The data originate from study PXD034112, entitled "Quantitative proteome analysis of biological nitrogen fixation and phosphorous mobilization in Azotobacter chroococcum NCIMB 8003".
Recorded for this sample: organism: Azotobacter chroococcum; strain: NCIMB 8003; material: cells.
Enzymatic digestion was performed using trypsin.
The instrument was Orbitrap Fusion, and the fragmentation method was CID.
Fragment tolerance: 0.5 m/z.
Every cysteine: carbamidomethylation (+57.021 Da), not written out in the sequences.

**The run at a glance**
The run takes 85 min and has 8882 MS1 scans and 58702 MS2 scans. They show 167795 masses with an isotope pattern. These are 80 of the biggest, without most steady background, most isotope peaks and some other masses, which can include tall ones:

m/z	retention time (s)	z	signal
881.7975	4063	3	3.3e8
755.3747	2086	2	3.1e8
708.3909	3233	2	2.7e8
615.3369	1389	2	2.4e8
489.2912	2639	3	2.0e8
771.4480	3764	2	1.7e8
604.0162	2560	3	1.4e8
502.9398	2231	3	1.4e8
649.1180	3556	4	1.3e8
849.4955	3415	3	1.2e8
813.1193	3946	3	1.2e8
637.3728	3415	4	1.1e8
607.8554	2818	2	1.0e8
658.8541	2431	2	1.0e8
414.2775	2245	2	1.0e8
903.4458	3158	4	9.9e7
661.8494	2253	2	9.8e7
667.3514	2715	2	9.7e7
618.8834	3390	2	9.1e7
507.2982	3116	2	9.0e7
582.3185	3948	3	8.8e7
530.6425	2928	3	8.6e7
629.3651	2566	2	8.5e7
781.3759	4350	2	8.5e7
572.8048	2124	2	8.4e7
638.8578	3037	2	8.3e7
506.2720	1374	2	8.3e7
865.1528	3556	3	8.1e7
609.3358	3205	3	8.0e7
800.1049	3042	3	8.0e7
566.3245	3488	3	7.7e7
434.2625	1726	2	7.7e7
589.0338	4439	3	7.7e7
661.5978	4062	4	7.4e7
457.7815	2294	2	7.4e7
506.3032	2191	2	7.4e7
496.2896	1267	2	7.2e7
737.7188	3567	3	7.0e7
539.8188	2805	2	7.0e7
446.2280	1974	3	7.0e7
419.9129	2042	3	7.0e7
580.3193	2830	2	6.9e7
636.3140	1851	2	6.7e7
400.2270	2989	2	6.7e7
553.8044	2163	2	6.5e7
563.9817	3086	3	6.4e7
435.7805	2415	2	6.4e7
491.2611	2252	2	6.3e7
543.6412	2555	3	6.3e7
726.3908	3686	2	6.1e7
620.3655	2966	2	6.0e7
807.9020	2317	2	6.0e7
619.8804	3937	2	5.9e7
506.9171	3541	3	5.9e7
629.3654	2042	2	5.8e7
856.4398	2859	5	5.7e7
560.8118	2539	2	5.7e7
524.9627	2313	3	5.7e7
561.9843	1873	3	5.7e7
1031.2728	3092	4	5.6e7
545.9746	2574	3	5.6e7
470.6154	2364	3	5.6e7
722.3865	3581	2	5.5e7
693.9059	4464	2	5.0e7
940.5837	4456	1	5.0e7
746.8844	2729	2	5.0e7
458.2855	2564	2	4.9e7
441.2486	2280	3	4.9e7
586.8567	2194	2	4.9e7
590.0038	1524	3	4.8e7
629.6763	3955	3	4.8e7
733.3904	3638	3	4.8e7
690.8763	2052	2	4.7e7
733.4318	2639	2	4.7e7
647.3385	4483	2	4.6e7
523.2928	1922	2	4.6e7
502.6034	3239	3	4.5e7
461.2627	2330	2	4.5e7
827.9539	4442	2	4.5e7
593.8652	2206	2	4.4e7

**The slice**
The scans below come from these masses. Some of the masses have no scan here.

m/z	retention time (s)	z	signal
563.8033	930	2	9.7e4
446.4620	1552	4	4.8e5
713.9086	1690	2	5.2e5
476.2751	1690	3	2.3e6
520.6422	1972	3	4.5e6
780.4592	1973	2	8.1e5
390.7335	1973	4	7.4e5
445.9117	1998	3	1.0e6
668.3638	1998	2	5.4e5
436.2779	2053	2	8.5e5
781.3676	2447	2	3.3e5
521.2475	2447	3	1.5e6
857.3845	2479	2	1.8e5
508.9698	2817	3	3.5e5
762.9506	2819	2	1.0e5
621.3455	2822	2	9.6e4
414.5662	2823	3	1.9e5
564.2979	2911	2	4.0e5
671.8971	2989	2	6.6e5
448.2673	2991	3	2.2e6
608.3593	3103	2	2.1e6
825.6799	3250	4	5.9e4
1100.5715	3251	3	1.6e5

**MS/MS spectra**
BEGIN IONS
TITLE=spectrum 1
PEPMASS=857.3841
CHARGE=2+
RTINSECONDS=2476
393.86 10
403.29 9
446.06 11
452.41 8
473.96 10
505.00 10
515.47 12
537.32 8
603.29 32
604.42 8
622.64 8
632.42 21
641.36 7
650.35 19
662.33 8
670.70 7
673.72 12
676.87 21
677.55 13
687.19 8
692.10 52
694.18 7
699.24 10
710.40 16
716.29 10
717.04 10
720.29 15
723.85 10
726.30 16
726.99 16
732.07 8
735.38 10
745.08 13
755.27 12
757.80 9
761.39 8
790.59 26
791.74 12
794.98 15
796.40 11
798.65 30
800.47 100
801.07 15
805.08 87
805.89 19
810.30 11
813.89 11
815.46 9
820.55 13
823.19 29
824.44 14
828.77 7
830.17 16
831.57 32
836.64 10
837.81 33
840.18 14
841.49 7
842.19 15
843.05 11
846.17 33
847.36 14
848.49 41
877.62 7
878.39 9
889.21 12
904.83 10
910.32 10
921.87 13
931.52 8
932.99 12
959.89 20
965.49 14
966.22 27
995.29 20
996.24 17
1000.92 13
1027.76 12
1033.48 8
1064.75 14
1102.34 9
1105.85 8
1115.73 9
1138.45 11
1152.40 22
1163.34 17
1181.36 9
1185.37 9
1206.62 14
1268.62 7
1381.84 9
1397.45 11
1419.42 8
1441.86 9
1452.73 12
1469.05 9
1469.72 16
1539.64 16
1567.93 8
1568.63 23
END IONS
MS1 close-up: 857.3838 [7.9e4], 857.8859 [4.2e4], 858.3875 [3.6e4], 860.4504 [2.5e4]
Best hit: DTDRDNFMSGEEAVK
Probability correct: 0.70
Lower-ranked matches: another sequence or form (0.30)
Ions assigned:
* 632.42 = y6
* 692.10 = y12^2+
* 603.29 = b5
* 995.29 = b8
* 1268.62 = b11
* 1397.45 = b12
* 699.24 = b6-H2O
* 848.49 = precursor-H2O^2+
* 604.42 = b5 isotope

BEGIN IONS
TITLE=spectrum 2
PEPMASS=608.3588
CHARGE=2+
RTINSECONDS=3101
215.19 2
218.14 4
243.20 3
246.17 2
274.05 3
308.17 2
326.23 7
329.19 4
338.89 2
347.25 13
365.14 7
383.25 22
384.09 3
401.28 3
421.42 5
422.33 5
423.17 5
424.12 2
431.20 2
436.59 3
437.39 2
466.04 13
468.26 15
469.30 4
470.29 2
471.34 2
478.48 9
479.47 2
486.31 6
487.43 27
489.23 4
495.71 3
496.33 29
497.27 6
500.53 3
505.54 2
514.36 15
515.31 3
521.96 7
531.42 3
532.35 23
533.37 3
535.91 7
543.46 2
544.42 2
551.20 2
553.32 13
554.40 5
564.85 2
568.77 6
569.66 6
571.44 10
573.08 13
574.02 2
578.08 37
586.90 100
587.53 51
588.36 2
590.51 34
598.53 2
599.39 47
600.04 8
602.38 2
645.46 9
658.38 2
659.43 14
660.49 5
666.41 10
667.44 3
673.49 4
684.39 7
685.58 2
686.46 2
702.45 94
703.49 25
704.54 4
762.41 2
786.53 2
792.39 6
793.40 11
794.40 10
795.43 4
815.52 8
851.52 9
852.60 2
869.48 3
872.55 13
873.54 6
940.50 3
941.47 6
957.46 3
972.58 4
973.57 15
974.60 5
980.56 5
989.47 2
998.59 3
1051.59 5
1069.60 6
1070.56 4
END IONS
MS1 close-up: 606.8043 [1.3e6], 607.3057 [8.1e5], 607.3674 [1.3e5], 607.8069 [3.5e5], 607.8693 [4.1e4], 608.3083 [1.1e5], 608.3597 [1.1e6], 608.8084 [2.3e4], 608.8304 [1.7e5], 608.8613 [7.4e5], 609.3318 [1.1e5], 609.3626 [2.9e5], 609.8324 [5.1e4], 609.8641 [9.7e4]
Best hit: no reliable match

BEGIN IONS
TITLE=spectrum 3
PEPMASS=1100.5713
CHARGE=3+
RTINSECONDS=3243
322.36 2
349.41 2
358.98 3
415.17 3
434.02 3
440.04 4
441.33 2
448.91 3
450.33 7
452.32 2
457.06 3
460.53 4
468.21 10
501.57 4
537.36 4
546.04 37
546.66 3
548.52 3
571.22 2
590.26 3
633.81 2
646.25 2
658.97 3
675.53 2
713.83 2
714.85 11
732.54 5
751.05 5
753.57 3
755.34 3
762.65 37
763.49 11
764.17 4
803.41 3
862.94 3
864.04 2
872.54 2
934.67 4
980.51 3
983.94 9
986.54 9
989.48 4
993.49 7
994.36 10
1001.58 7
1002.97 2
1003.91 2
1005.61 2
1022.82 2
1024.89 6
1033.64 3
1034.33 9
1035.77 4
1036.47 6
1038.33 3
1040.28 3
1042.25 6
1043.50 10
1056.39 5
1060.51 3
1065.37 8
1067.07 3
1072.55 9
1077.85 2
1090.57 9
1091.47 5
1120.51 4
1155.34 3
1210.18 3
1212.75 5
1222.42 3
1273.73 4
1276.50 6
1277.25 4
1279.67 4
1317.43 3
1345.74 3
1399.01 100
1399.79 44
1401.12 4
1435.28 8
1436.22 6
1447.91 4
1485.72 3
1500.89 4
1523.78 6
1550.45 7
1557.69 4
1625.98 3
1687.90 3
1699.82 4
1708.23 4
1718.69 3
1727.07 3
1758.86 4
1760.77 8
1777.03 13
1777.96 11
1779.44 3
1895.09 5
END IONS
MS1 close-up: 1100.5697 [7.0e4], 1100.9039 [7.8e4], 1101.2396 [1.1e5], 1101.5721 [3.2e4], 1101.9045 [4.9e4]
Best hit: TTETAPFQDTEINQVTPPPAAPPAAPRQEPK
Probability correct: 0.90
Ions assigned:
* 993.49 = y9
* 1090.57 = y10
* 546.04 = y10^2+
* 1523.78 = y15
* 762.65 = y15^2+
* 983.94 = y19^2+
* 1040.28 = y20^2+
* 1212.75 = y23^2+
* 1399.01 = y26^2+
* 1777.03 = b16
* 1034.33 = b19^2+
* 1273.73 = b25^2+
* 1072.55 = y10-H2O
* 415.17 = b4-H2O
* 1091.47 = y10 isotope
* 1777.96 = b16 isotope

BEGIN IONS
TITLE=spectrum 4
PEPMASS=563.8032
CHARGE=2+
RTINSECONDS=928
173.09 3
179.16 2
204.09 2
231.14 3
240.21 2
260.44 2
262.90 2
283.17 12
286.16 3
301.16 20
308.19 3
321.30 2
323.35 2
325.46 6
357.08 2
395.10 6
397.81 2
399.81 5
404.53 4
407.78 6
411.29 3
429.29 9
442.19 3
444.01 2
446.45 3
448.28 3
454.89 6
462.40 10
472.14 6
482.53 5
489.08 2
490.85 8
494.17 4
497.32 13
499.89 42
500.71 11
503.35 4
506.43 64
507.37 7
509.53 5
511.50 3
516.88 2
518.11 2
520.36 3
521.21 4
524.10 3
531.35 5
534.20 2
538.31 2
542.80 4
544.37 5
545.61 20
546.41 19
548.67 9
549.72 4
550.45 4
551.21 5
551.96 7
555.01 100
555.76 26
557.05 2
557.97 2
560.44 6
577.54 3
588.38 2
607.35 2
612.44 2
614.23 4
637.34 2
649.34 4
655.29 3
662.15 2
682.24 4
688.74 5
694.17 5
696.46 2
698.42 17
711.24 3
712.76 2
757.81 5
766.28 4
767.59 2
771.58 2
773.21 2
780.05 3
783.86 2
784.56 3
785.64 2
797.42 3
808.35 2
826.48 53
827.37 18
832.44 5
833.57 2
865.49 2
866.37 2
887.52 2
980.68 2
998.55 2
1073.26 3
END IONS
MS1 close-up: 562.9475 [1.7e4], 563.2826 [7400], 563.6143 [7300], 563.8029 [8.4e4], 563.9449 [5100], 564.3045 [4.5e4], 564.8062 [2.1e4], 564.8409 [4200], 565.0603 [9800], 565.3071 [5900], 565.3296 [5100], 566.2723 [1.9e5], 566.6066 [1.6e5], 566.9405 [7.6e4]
Best hit: DAREPEKPGK
Probability correct: 0.99
Ions assigned:
* 204.09 = y2
* 301.16 = y3
* 429.29 = y4
* 655.29 = y6
* 784.56 = y7
* 506.43 = y9^2+
* 472.14 = b4
* 698.42 = b6
* 826.48 = b7
* 283.17 = y3-H2O
* 411.29 = y4-H2O
* 637.34 = y6-H2O
* 497.32 = y9-H2O^2+
* 551.21 = b5-H2O
* 808.35 = b7-H2O
* 555.01 = precursor-H2O^2+
* 555.76 = precursor-NH3^2+
* 827.37 = b7 isotope

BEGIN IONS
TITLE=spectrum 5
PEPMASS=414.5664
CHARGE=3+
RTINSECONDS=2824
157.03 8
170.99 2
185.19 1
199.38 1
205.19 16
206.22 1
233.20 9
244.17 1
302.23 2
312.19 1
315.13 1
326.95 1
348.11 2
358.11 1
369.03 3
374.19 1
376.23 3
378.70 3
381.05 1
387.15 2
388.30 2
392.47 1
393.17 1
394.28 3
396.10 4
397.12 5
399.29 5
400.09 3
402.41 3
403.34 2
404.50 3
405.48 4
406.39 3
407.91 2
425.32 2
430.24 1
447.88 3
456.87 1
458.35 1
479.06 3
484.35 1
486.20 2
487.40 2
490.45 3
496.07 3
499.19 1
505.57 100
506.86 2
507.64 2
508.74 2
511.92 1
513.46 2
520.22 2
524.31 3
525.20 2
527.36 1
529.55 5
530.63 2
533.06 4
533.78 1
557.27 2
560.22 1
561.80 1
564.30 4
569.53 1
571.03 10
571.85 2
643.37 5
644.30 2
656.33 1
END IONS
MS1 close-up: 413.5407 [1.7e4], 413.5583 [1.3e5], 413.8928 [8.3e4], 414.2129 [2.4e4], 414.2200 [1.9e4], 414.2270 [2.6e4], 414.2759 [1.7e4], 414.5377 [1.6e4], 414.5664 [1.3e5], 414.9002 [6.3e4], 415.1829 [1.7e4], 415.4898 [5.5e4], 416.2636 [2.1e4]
Best hit: TMDSALVVHLR
Probability correct: 0.99
Ions assigned:
* 524.31 = y4
* 404.50 = y7^2+
* 447.88 = y8^2+
* 505.57 = y9^2+
* 571.03 = y10^2+
* 233.20 = b2
* 157.03 = y1-H2O
* 205.19 = a2

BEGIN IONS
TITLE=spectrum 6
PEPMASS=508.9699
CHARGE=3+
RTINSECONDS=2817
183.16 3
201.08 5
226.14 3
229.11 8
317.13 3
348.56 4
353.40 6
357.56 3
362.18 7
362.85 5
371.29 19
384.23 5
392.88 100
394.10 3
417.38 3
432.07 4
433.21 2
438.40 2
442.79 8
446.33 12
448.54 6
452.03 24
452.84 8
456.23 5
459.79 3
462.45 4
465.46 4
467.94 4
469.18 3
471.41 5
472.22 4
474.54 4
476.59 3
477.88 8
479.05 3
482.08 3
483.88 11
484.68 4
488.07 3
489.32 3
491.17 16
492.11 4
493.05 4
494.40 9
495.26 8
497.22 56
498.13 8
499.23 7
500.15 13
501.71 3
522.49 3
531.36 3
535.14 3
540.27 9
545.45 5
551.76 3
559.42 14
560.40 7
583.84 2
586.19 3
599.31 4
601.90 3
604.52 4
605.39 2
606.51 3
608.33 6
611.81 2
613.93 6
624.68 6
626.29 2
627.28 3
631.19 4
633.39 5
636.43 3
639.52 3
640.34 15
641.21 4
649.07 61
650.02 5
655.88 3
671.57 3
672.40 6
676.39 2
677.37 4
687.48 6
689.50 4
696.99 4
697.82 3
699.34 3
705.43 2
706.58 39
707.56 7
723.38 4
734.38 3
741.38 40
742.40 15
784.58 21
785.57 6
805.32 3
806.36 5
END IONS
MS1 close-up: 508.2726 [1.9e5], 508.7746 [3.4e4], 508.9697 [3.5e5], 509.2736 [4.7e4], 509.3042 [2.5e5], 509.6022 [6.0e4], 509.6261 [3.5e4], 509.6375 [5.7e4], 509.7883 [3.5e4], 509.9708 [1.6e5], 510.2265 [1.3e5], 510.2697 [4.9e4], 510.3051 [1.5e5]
Best hit: LDARPSTPQLSVLK
Probability correct: 0.99
Ions assigned:
* 446.33 = y4
* 559.42 = y5
* 687.48 = y6
* 784.58 = y7
* 392.88 = y7^2+
* 649.07 = y12^2+
* 706.58 = y13^2+
* 229.11 = b2
* 456.23 = b4
* 640.34 = b6
* 741.38 = b7
* 371.29 = b7^2+
* 483.88 = b9^2+
* 540.27 = b10^2+
* 560.40 = y5 isotope
* 641.21 = b6 isotope
* 742.40 = b7 isotope
* 785.57 = y7 isotope

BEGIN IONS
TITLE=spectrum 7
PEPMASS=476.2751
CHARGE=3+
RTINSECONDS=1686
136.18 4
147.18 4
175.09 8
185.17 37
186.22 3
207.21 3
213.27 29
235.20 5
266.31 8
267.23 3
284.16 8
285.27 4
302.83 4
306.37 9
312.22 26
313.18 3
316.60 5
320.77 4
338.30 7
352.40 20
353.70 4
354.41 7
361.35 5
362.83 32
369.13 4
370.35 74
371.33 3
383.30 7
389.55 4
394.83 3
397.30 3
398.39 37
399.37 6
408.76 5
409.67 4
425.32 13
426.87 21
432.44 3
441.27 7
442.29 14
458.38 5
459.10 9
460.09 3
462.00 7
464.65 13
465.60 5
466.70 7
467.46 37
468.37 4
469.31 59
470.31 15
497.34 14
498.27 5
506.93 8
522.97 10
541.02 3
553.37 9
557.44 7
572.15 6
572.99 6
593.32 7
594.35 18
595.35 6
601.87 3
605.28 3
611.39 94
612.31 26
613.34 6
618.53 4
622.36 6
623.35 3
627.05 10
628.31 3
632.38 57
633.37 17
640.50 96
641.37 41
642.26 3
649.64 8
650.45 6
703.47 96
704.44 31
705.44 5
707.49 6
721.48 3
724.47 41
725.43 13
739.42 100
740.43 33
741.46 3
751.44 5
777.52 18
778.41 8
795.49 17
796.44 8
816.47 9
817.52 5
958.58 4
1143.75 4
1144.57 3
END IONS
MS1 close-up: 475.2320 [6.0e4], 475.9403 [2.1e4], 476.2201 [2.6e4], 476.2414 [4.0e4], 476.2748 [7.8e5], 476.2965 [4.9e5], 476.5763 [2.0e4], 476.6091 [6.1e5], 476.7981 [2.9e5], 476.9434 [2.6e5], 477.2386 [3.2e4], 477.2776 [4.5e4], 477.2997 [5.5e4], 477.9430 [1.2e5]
Best hit: RQLAYAINNVHK
Probability correct: 0.99
Ions assigned:
* 147.18 = y1
* 284.16 = y2
* 383.30 = y3
* 497.34 = y4
* 611.39 = y5
* 306.37 = y5^2+
* 724.47 = y6
* 362.83 = y6^2+
* 795.49 = y7
* 958.58 = y8
* 469.31 = b4
* 632.38 = b5
* 703.47 = b6
* 352.40 = b6^2+
* 816.47 = b7
* 408.76 = b7^2+
* 522.97 = b9^2+
* 1143.75 = b10
* 594.35 = y5-NH3
* 370.35 = a3
* 266.31 = y2-H2O or y7^3+
* 398.39 = y7^2+ or b3
* 136.18 = immonium Y
* 470.31 = b4 isotope
* 498.27 = y4 isotope
* 595.35 = y5-NH3 isotope
* 612.31 = y5 isotope
* 633.37 = b5 isotope
* 704.44 = b6 isotope
* 725.43 = y6 isotope
* 796.44 = y7 isotope
* 817.52 = b7 isotope
* 1144.57 = b10 isotope

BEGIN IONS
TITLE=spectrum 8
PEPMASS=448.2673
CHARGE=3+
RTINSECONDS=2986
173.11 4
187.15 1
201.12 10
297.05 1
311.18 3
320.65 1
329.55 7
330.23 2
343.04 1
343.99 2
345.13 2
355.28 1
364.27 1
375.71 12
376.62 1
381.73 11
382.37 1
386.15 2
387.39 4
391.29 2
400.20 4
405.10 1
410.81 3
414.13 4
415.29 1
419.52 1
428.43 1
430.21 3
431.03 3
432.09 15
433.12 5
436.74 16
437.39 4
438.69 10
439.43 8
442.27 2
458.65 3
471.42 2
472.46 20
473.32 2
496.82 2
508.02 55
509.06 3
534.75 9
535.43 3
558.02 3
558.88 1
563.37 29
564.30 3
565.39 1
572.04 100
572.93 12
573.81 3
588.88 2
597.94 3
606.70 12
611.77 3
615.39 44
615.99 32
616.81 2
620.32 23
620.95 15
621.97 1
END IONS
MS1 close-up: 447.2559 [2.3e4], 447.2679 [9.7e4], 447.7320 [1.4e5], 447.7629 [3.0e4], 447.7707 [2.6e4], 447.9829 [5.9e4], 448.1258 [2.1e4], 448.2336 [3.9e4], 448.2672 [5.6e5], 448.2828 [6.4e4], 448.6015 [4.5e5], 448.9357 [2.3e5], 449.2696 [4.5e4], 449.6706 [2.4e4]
Best hit: LSQAAVDELLKR
Probability correct: 0.99
Ions assigned:
* 387.39 = y6^2+
* 436.74 = y7^2+
* 472.46 = y8^2+
* 508.02 = y9^2+
* 572.04 = y10^2+
* 381.73 = y10^3+
* 615.39 = y11^2+
* 201.12 = b2
* 400.20 = b4
* 311.18 = b3-H2O
* 173.11 = a2

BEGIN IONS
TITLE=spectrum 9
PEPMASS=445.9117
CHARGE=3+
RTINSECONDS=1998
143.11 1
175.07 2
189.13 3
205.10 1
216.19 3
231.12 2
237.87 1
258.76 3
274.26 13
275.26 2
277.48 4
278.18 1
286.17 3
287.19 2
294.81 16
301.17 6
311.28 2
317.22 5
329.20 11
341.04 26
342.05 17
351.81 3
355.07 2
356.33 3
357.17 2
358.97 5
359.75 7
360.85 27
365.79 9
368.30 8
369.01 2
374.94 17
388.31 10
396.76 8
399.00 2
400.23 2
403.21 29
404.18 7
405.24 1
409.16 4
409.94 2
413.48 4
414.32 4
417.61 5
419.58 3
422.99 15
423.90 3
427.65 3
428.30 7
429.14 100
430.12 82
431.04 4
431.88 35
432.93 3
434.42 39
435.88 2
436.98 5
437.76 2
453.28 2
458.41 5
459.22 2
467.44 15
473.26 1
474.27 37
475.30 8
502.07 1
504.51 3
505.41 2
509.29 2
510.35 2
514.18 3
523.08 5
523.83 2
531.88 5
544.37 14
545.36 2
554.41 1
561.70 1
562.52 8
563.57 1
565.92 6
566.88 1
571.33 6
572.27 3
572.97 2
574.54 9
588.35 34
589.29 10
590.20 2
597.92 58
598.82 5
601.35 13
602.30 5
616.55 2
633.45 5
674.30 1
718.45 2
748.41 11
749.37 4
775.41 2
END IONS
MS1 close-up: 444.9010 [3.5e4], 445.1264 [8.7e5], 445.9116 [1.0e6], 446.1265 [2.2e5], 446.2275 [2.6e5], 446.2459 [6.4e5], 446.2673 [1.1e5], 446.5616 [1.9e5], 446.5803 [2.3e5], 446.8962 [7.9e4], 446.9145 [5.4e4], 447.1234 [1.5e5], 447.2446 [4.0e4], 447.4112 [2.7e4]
Best hit: STKGGIGFNAEVR
Probability correct: 0.99
Ions assigned:
* 175.07 = y1
* 274.26 = y2
* 403.21 = y3
* 474.27 = y4
* 588.35 = y5
* 294.81 = y5^2+
* 368.30 = y6^2+
* 396.76 = y7^2+
* 574.54 = y11^2+
* 189.13 = b2
* 317.22 = b3
* 544.37 = b6
* 601.35 = b7
* 301.17 = b7^2+
* 748.41 = b8
* 374.94 = b8^2+
* 431.88 = b9^2+
* 467.44 = b10^2+
* 571.33 = y5-NH3
* 365.79 = b8-H2O^2+
* 404.18 = y3 isotope
* 475.30 = y4 isotope
* 545.36 = b6 isotope
* 589.29 = y5 isotope
* 602.30 = b7 isotope
* 749.37 = b8 isotope

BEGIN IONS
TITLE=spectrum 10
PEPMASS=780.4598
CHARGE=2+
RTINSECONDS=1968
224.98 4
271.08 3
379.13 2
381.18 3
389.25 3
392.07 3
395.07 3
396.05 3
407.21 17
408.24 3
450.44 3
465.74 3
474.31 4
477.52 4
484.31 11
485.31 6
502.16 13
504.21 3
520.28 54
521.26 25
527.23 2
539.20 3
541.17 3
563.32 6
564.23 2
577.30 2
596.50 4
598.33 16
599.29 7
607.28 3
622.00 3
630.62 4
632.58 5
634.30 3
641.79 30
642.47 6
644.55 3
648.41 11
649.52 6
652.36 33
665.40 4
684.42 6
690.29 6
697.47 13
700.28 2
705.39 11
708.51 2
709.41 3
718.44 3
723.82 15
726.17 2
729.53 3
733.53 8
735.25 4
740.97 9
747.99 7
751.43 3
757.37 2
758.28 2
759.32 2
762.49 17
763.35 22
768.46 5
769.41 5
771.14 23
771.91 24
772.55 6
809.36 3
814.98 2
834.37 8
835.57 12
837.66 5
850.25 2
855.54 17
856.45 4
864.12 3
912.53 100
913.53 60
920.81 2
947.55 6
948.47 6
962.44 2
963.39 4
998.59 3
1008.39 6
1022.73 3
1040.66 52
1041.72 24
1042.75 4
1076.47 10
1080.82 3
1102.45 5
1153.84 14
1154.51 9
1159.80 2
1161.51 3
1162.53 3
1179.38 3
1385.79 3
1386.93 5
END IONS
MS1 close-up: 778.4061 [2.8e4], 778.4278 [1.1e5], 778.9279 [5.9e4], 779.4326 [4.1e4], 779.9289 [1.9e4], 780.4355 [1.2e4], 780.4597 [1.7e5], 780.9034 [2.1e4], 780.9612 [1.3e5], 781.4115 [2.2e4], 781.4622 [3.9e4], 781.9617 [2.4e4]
Best hit: YDKIKGSAVNPVLR
Probability correct: 0.99
Ions assigned:
* 484.31 = y4
* 598.33 = y5
* 697.47 = y6
* 768.46 = y7
* 855.54 = y8
* 912.53 = y9
* 1040.66 = y10
* 1153.84 = y11
* 641.79 = y12^2+
* 407.21 = b3
* 520.28 = b4
* 648.41 = b5
* 705.39 = b6
* 1076.47 = b10
* 1385.79 = b13
* 751.43 = y7-NH3
* 389.25 = b3-H2O
* 502.16 = b4-H2O
* 379.13 = a3
* 408.24 = b3 isotope
* 521.26 = b4 isotope
* 599.29 = y5 isotope
* 649.52 = b5 isotope
* 856.45 = y8 isotope
* 913.53 = y9 isotope
* 1041.72 = y10 isotope

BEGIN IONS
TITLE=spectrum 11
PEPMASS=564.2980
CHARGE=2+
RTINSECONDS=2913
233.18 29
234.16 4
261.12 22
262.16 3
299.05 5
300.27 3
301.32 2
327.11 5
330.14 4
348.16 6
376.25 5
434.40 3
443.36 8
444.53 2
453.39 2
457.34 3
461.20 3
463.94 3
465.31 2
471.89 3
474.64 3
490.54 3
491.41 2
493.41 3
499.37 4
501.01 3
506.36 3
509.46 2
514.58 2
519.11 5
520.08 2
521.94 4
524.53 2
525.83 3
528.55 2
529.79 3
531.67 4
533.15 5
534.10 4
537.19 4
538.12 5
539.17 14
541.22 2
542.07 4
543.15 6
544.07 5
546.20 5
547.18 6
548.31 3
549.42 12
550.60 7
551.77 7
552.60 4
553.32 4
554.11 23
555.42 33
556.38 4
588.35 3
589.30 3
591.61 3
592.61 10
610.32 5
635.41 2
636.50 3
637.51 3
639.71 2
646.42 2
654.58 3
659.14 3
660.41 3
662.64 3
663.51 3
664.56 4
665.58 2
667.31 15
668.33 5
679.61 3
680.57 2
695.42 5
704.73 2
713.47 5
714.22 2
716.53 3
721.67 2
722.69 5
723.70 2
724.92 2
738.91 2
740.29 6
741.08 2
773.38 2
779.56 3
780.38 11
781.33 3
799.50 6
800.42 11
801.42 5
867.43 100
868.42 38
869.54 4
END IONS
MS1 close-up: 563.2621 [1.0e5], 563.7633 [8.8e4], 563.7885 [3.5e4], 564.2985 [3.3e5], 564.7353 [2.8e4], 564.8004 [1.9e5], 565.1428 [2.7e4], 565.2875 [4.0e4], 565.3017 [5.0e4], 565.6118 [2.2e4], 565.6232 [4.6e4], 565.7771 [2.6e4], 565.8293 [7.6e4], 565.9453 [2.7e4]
Best hit: FISIQYGGDK
Probability correct: 0.99
Ions assigned:
* 376.25 = y4
* 539.17 = y5
* 667.31 = y6
* 780.38 = y7
* 867.43 = y8
* 261.12 = b2
* 348.16 = b3
* 461.20 = b4
* 330.14 = b3-H2O
* 443.36 = b4-H2O
* 233.18 = a2
* 555.42 = precursor-H2O^2+
* 444.53 = b4-H2O isotope
* 668.33 = y6 isotope
* 781.33 = y7 isotope
* 868.42 = y8 isotope

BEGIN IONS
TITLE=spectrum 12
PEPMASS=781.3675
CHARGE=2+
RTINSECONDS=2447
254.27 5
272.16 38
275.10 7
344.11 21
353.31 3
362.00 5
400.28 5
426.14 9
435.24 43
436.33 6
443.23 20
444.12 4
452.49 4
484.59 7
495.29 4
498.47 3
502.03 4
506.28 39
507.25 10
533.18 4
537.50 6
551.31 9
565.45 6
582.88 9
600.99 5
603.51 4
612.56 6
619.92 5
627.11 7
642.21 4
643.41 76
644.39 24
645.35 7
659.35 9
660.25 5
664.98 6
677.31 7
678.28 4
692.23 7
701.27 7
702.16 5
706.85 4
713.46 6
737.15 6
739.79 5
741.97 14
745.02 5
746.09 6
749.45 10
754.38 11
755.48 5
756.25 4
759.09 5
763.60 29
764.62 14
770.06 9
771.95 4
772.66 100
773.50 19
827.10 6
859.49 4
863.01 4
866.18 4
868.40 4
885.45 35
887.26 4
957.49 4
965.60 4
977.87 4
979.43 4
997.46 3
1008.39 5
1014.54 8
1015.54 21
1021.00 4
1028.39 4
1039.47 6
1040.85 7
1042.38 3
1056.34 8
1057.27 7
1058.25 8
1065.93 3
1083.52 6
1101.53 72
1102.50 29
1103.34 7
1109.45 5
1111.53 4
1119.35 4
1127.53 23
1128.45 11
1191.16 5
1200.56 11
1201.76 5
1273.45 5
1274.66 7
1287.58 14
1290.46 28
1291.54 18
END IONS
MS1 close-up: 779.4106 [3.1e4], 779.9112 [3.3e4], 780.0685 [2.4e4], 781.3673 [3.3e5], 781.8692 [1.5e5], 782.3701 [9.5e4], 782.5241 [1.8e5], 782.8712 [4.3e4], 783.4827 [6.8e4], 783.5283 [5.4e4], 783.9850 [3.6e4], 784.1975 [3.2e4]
Best hit: CNSVSELEHAYPR
Probability correct: 0.99
Ions assigned:
* 272.16 = y2
* 435.24 = y3
* 506.28 = y4
* 643.41 = y5
* 885.45 = y7
* 1014.54 = y8
* 1101.53 = y9
* 551.31 = y9^2+
* 1200.56 = y10
* 1287.58 = y11
* 275.10 = b2
* 677.31 = b6
* 1056.34 = b9
* 1127.53 = b10
* 1290.46 = b11
* 754.38 = y6-H2O
* 868.40 = y7-NH3
* 997.46 = y8-NH3
* 1083.52 = y9-H2O
* 344.11 = b3-H2O
* 1039.47 = b9-NH3
* 1109.45 = b10-H2O
* 1273.45 = b11-NH3
* 443.23 = b4-H2O or y7^2+
* 772.66 = precursor-H2O^2+
* 436.33 = y3 isotope
* 507.25 = y4 isotope
* 644.39 = y5 isotope
* 678.28 = b6 isotope
* 755.48 = y6-H2O isotope
* 1102.50 = y9 isotope
* 1128.45 = b10 isotope
* 1291.54 = b11 isotope

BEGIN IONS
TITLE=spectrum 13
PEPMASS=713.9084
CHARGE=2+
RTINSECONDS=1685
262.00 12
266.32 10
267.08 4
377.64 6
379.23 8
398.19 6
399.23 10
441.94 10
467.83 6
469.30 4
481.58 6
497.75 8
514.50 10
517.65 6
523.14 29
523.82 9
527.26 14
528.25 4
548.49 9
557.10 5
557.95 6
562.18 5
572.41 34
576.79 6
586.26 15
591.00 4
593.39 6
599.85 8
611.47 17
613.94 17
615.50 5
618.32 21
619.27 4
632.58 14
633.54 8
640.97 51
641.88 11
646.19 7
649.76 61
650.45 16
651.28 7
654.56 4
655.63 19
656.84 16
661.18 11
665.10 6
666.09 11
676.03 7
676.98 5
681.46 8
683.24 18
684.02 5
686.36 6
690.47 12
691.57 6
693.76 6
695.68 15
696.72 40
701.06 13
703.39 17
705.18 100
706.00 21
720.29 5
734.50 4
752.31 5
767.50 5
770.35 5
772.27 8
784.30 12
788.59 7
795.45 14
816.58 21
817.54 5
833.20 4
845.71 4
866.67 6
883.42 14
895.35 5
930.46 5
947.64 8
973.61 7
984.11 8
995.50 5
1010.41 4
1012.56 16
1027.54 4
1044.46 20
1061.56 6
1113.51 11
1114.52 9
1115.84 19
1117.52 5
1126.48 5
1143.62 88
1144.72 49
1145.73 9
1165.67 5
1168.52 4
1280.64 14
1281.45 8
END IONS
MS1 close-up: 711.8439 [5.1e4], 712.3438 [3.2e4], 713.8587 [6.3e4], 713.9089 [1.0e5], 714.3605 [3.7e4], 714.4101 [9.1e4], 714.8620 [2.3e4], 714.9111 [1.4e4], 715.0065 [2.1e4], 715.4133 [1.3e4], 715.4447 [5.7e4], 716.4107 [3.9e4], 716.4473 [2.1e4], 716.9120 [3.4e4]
The same neutral mass as scan 7, in a different charge state and at about the same time. Recurring here: scan 7's b4, b6, b7, b10, y5 and y7.
Best hit: RQLAYAINNVHK
Probability correct: 0.99
Ions assigned:
* 611.47 = y5
* 795.45 = y7
* 469.30 = b4
* 703.39 = b6
* 816.58 = b7
* 930.46 = b8
* 1044.46 = b9
* 1143.62 = b10
* 1280.64 = b11
* 640.97 = b11^2+
* 593.39 = y5-H2O
* 1012.56 = y9-NH3
* 686.36 = b6-NH3
* 1027.54 = b9-NH3
* 705.18 = precursor-H2O^2+
* 817.54 = b7 isotope
* 1144.72 = b10 isotope
* 1281.45 = b11 isotope

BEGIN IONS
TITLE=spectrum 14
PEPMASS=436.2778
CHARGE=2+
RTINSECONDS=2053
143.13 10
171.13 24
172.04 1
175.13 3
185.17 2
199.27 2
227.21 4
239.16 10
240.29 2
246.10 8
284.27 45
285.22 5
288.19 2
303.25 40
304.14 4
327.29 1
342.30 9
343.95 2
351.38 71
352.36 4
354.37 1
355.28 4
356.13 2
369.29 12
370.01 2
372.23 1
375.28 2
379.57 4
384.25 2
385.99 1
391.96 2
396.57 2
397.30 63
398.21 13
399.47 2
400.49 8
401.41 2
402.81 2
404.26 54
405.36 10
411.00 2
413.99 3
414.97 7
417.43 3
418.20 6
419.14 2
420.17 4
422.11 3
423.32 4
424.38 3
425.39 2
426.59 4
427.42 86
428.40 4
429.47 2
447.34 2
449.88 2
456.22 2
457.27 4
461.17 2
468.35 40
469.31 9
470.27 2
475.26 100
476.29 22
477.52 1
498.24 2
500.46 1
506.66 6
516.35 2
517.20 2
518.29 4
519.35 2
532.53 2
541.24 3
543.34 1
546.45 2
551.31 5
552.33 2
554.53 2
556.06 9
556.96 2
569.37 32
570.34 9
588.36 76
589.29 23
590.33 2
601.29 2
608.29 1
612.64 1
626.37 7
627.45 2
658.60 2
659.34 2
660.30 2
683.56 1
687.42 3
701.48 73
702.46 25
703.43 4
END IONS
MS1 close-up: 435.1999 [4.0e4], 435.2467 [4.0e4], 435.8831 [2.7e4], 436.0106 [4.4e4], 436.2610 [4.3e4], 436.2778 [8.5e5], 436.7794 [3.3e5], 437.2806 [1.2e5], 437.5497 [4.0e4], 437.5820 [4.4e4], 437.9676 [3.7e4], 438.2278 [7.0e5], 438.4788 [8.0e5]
Best hit: AVILATGAR
Probability correct: 0.99
Ions assigned:
* 175.13 = y1
* 246.10 = y2
* 303.25 = y3
* 404.26 = y4
* 475.26 = y5
* 588.36 = y6
* 701.48 = y7
* 351.38 = y7^2+
* 171.13 = b2
* 284.27 = b3
* 397.30 = b4
* 468.35 = b5
* 569.37 = b6
* 626.37 = b7
* 457.27 = y5-H2O
* 342.30 = y7-H2O^2+
* 551.31 = b6-H2O
* 143.13 = a2
* 369.29 = a4
* 427.42 = precursor-H2O^2+
* 398.21 = b4 isotope
* 405.36 = y4 isotope
* 469.31 = b5 isotope
* 476.29 = y5 isotope
* 552.33 = b6-H2O isotope
* 589.29 = y6 isotope
* 627.45 = b7 isotope
* 702.46 = y7 isotope

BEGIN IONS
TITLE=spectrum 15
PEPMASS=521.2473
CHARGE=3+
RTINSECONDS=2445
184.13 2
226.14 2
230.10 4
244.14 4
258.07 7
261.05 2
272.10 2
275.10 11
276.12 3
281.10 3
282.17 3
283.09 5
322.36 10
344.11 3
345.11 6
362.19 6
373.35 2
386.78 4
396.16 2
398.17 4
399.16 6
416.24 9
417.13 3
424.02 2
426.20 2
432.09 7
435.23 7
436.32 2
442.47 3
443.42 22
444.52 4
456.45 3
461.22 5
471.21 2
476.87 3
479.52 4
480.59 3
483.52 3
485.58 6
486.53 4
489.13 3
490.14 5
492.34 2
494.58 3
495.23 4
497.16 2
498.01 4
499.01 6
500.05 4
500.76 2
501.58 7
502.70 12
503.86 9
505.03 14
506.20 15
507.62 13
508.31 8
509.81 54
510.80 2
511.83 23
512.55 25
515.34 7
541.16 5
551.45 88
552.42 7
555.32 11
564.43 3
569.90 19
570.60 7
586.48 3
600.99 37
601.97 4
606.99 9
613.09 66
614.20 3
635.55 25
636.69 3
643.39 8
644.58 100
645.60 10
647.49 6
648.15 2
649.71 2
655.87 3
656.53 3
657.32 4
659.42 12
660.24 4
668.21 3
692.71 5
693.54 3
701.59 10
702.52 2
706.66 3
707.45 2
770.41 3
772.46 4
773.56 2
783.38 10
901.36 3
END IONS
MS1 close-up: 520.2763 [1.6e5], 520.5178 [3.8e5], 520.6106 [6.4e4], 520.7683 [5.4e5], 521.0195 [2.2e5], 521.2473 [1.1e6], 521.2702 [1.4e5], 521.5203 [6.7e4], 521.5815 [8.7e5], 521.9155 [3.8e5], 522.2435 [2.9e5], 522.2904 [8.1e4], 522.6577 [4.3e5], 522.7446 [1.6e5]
The same neutral mass as scan 12, in a different charge state and at about the same time. The peaks in common include scan 12's b2, y2, y3, y4, y5 and y9^2+.
Best hit: CNSVSELEHAYPR
Probability correct: 0.99
Ions assigned:
* 272.10 = y2
* 435.23 = y3
* 506.20 = y4
* 643.39 = y5
* 322.36 = y5^2+
* 443.42 = y7^2+
* 507.62 = y8^2+
* 551.45 = y9^2+
* 600.99 = y10^2+
* 644.58 = y11^2+
* 701.59 = y12^2+
* 275.10 = b2
* 362.19 = b3
* 461.22 = b4
* 635.55 = y11-H2O^2+
* 555.32 = b10-H2O^2+
* 436.32 = y3 isotope

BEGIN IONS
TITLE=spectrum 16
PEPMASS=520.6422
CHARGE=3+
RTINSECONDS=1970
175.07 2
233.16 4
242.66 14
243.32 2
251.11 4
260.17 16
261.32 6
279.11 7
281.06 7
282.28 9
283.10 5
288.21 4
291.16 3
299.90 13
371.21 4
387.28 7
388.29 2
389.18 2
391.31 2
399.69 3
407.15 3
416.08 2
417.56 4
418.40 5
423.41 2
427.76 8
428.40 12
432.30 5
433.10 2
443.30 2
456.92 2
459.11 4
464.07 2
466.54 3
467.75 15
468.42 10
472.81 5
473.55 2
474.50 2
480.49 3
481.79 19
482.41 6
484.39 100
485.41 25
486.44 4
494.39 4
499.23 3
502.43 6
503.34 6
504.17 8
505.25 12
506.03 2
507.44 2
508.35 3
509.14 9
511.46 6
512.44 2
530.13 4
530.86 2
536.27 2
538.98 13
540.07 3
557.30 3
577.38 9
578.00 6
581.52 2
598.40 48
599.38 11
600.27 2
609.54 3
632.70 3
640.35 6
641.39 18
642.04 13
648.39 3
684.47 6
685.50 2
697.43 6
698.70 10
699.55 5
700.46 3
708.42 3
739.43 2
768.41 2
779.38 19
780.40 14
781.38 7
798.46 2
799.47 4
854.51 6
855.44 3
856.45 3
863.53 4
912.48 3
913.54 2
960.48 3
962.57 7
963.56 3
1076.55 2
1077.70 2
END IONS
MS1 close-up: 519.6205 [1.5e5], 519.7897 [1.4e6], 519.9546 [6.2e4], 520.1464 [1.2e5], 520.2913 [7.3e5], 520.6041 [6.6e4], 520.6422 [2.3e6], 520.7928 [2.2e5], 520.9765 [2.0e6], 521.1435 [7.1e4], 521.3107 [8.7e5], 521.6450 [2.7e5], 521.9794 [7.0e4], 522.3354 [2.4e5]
Same neutral mass as scan 10, at another charge and at about the same time. Recurring here: that scan's b5, b10, y4, y5, y6, y7, y9 and y12^2+.
Best hit: YDKIKGSAVNPVLR
Probability correct: 0.99
Ions assigned:
* 175.07 = y1
* 288.21 = y2
* 387.28 = y3
* 484.39 = y4
* 242.66 = y4^2+
* 598.40 = y5
* 299.90 = y5^2+
* 697.43 = y6
* 768.41 = y7
* 428.40 = y8^2+
* 912.48 = y9
* 577.38 = y11^2+
* 641.39 = y12^2+
* 698.70 = y13^2+
* 279.11 = b2
* 407.15 = b3
* 648.39 = b5
* 863.53 = b8
* 962.57 = b9
* 481.79 = b9^2+
* 1076.55 = b10
* 538.98 = b10^2+
* 251.11 = a2
* 388.29 = y3 isotope
* 485.41 = y4 isotope
* 599.38 = y5 isotope
* 913.54 = y9 isotope
* 963.56 = b9 isotope

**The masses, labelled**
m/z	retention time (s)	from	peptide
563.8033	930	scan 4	DAREPEKPGK
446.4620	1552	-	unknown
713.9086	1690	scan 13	RQLAYAINNVHK
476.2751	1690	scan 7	RQLAYAINNVHK
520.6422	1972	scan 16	YDKIKGSAVNPVLR
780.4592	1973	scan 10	YDKIKGSAVNPVLR
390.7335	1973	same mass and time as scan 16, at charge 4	YDKIKGSAVNPVLR
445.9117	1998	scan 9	STKGGIGFNAEVR
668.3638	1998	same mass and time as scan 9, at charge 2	STKGGIGFNAEVR
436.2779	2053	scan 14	AVILATGAR
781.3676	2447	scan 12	CNSVSELEHAYPR
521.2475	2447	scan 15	CNSVSELEHAYPR
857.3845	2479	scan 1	DTDRDNFMSGEEAVK (uncertain)
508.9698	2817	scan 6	LDARPSTPQLSVLK
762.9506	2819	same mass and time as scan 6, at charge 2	LDARPSTPQLSVLK
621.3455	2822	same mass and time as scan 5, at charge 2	TMDSALVVHLR
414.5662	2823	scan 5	TMDSALVVHLR
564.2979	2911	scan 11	FISIQYGGDK
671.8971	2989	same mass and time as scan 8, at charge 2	LSQAAVDELLKR
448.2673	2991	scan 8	LSQAAVDELLKR
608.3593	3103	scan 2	unknown
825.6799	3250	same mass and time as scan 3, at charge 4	TTETAPFQDTEINQVTPPPAAPPAAPRQEPK
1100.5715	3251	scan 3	TTETAPFQDTEINQVTPPPAAPPAAPRQEPK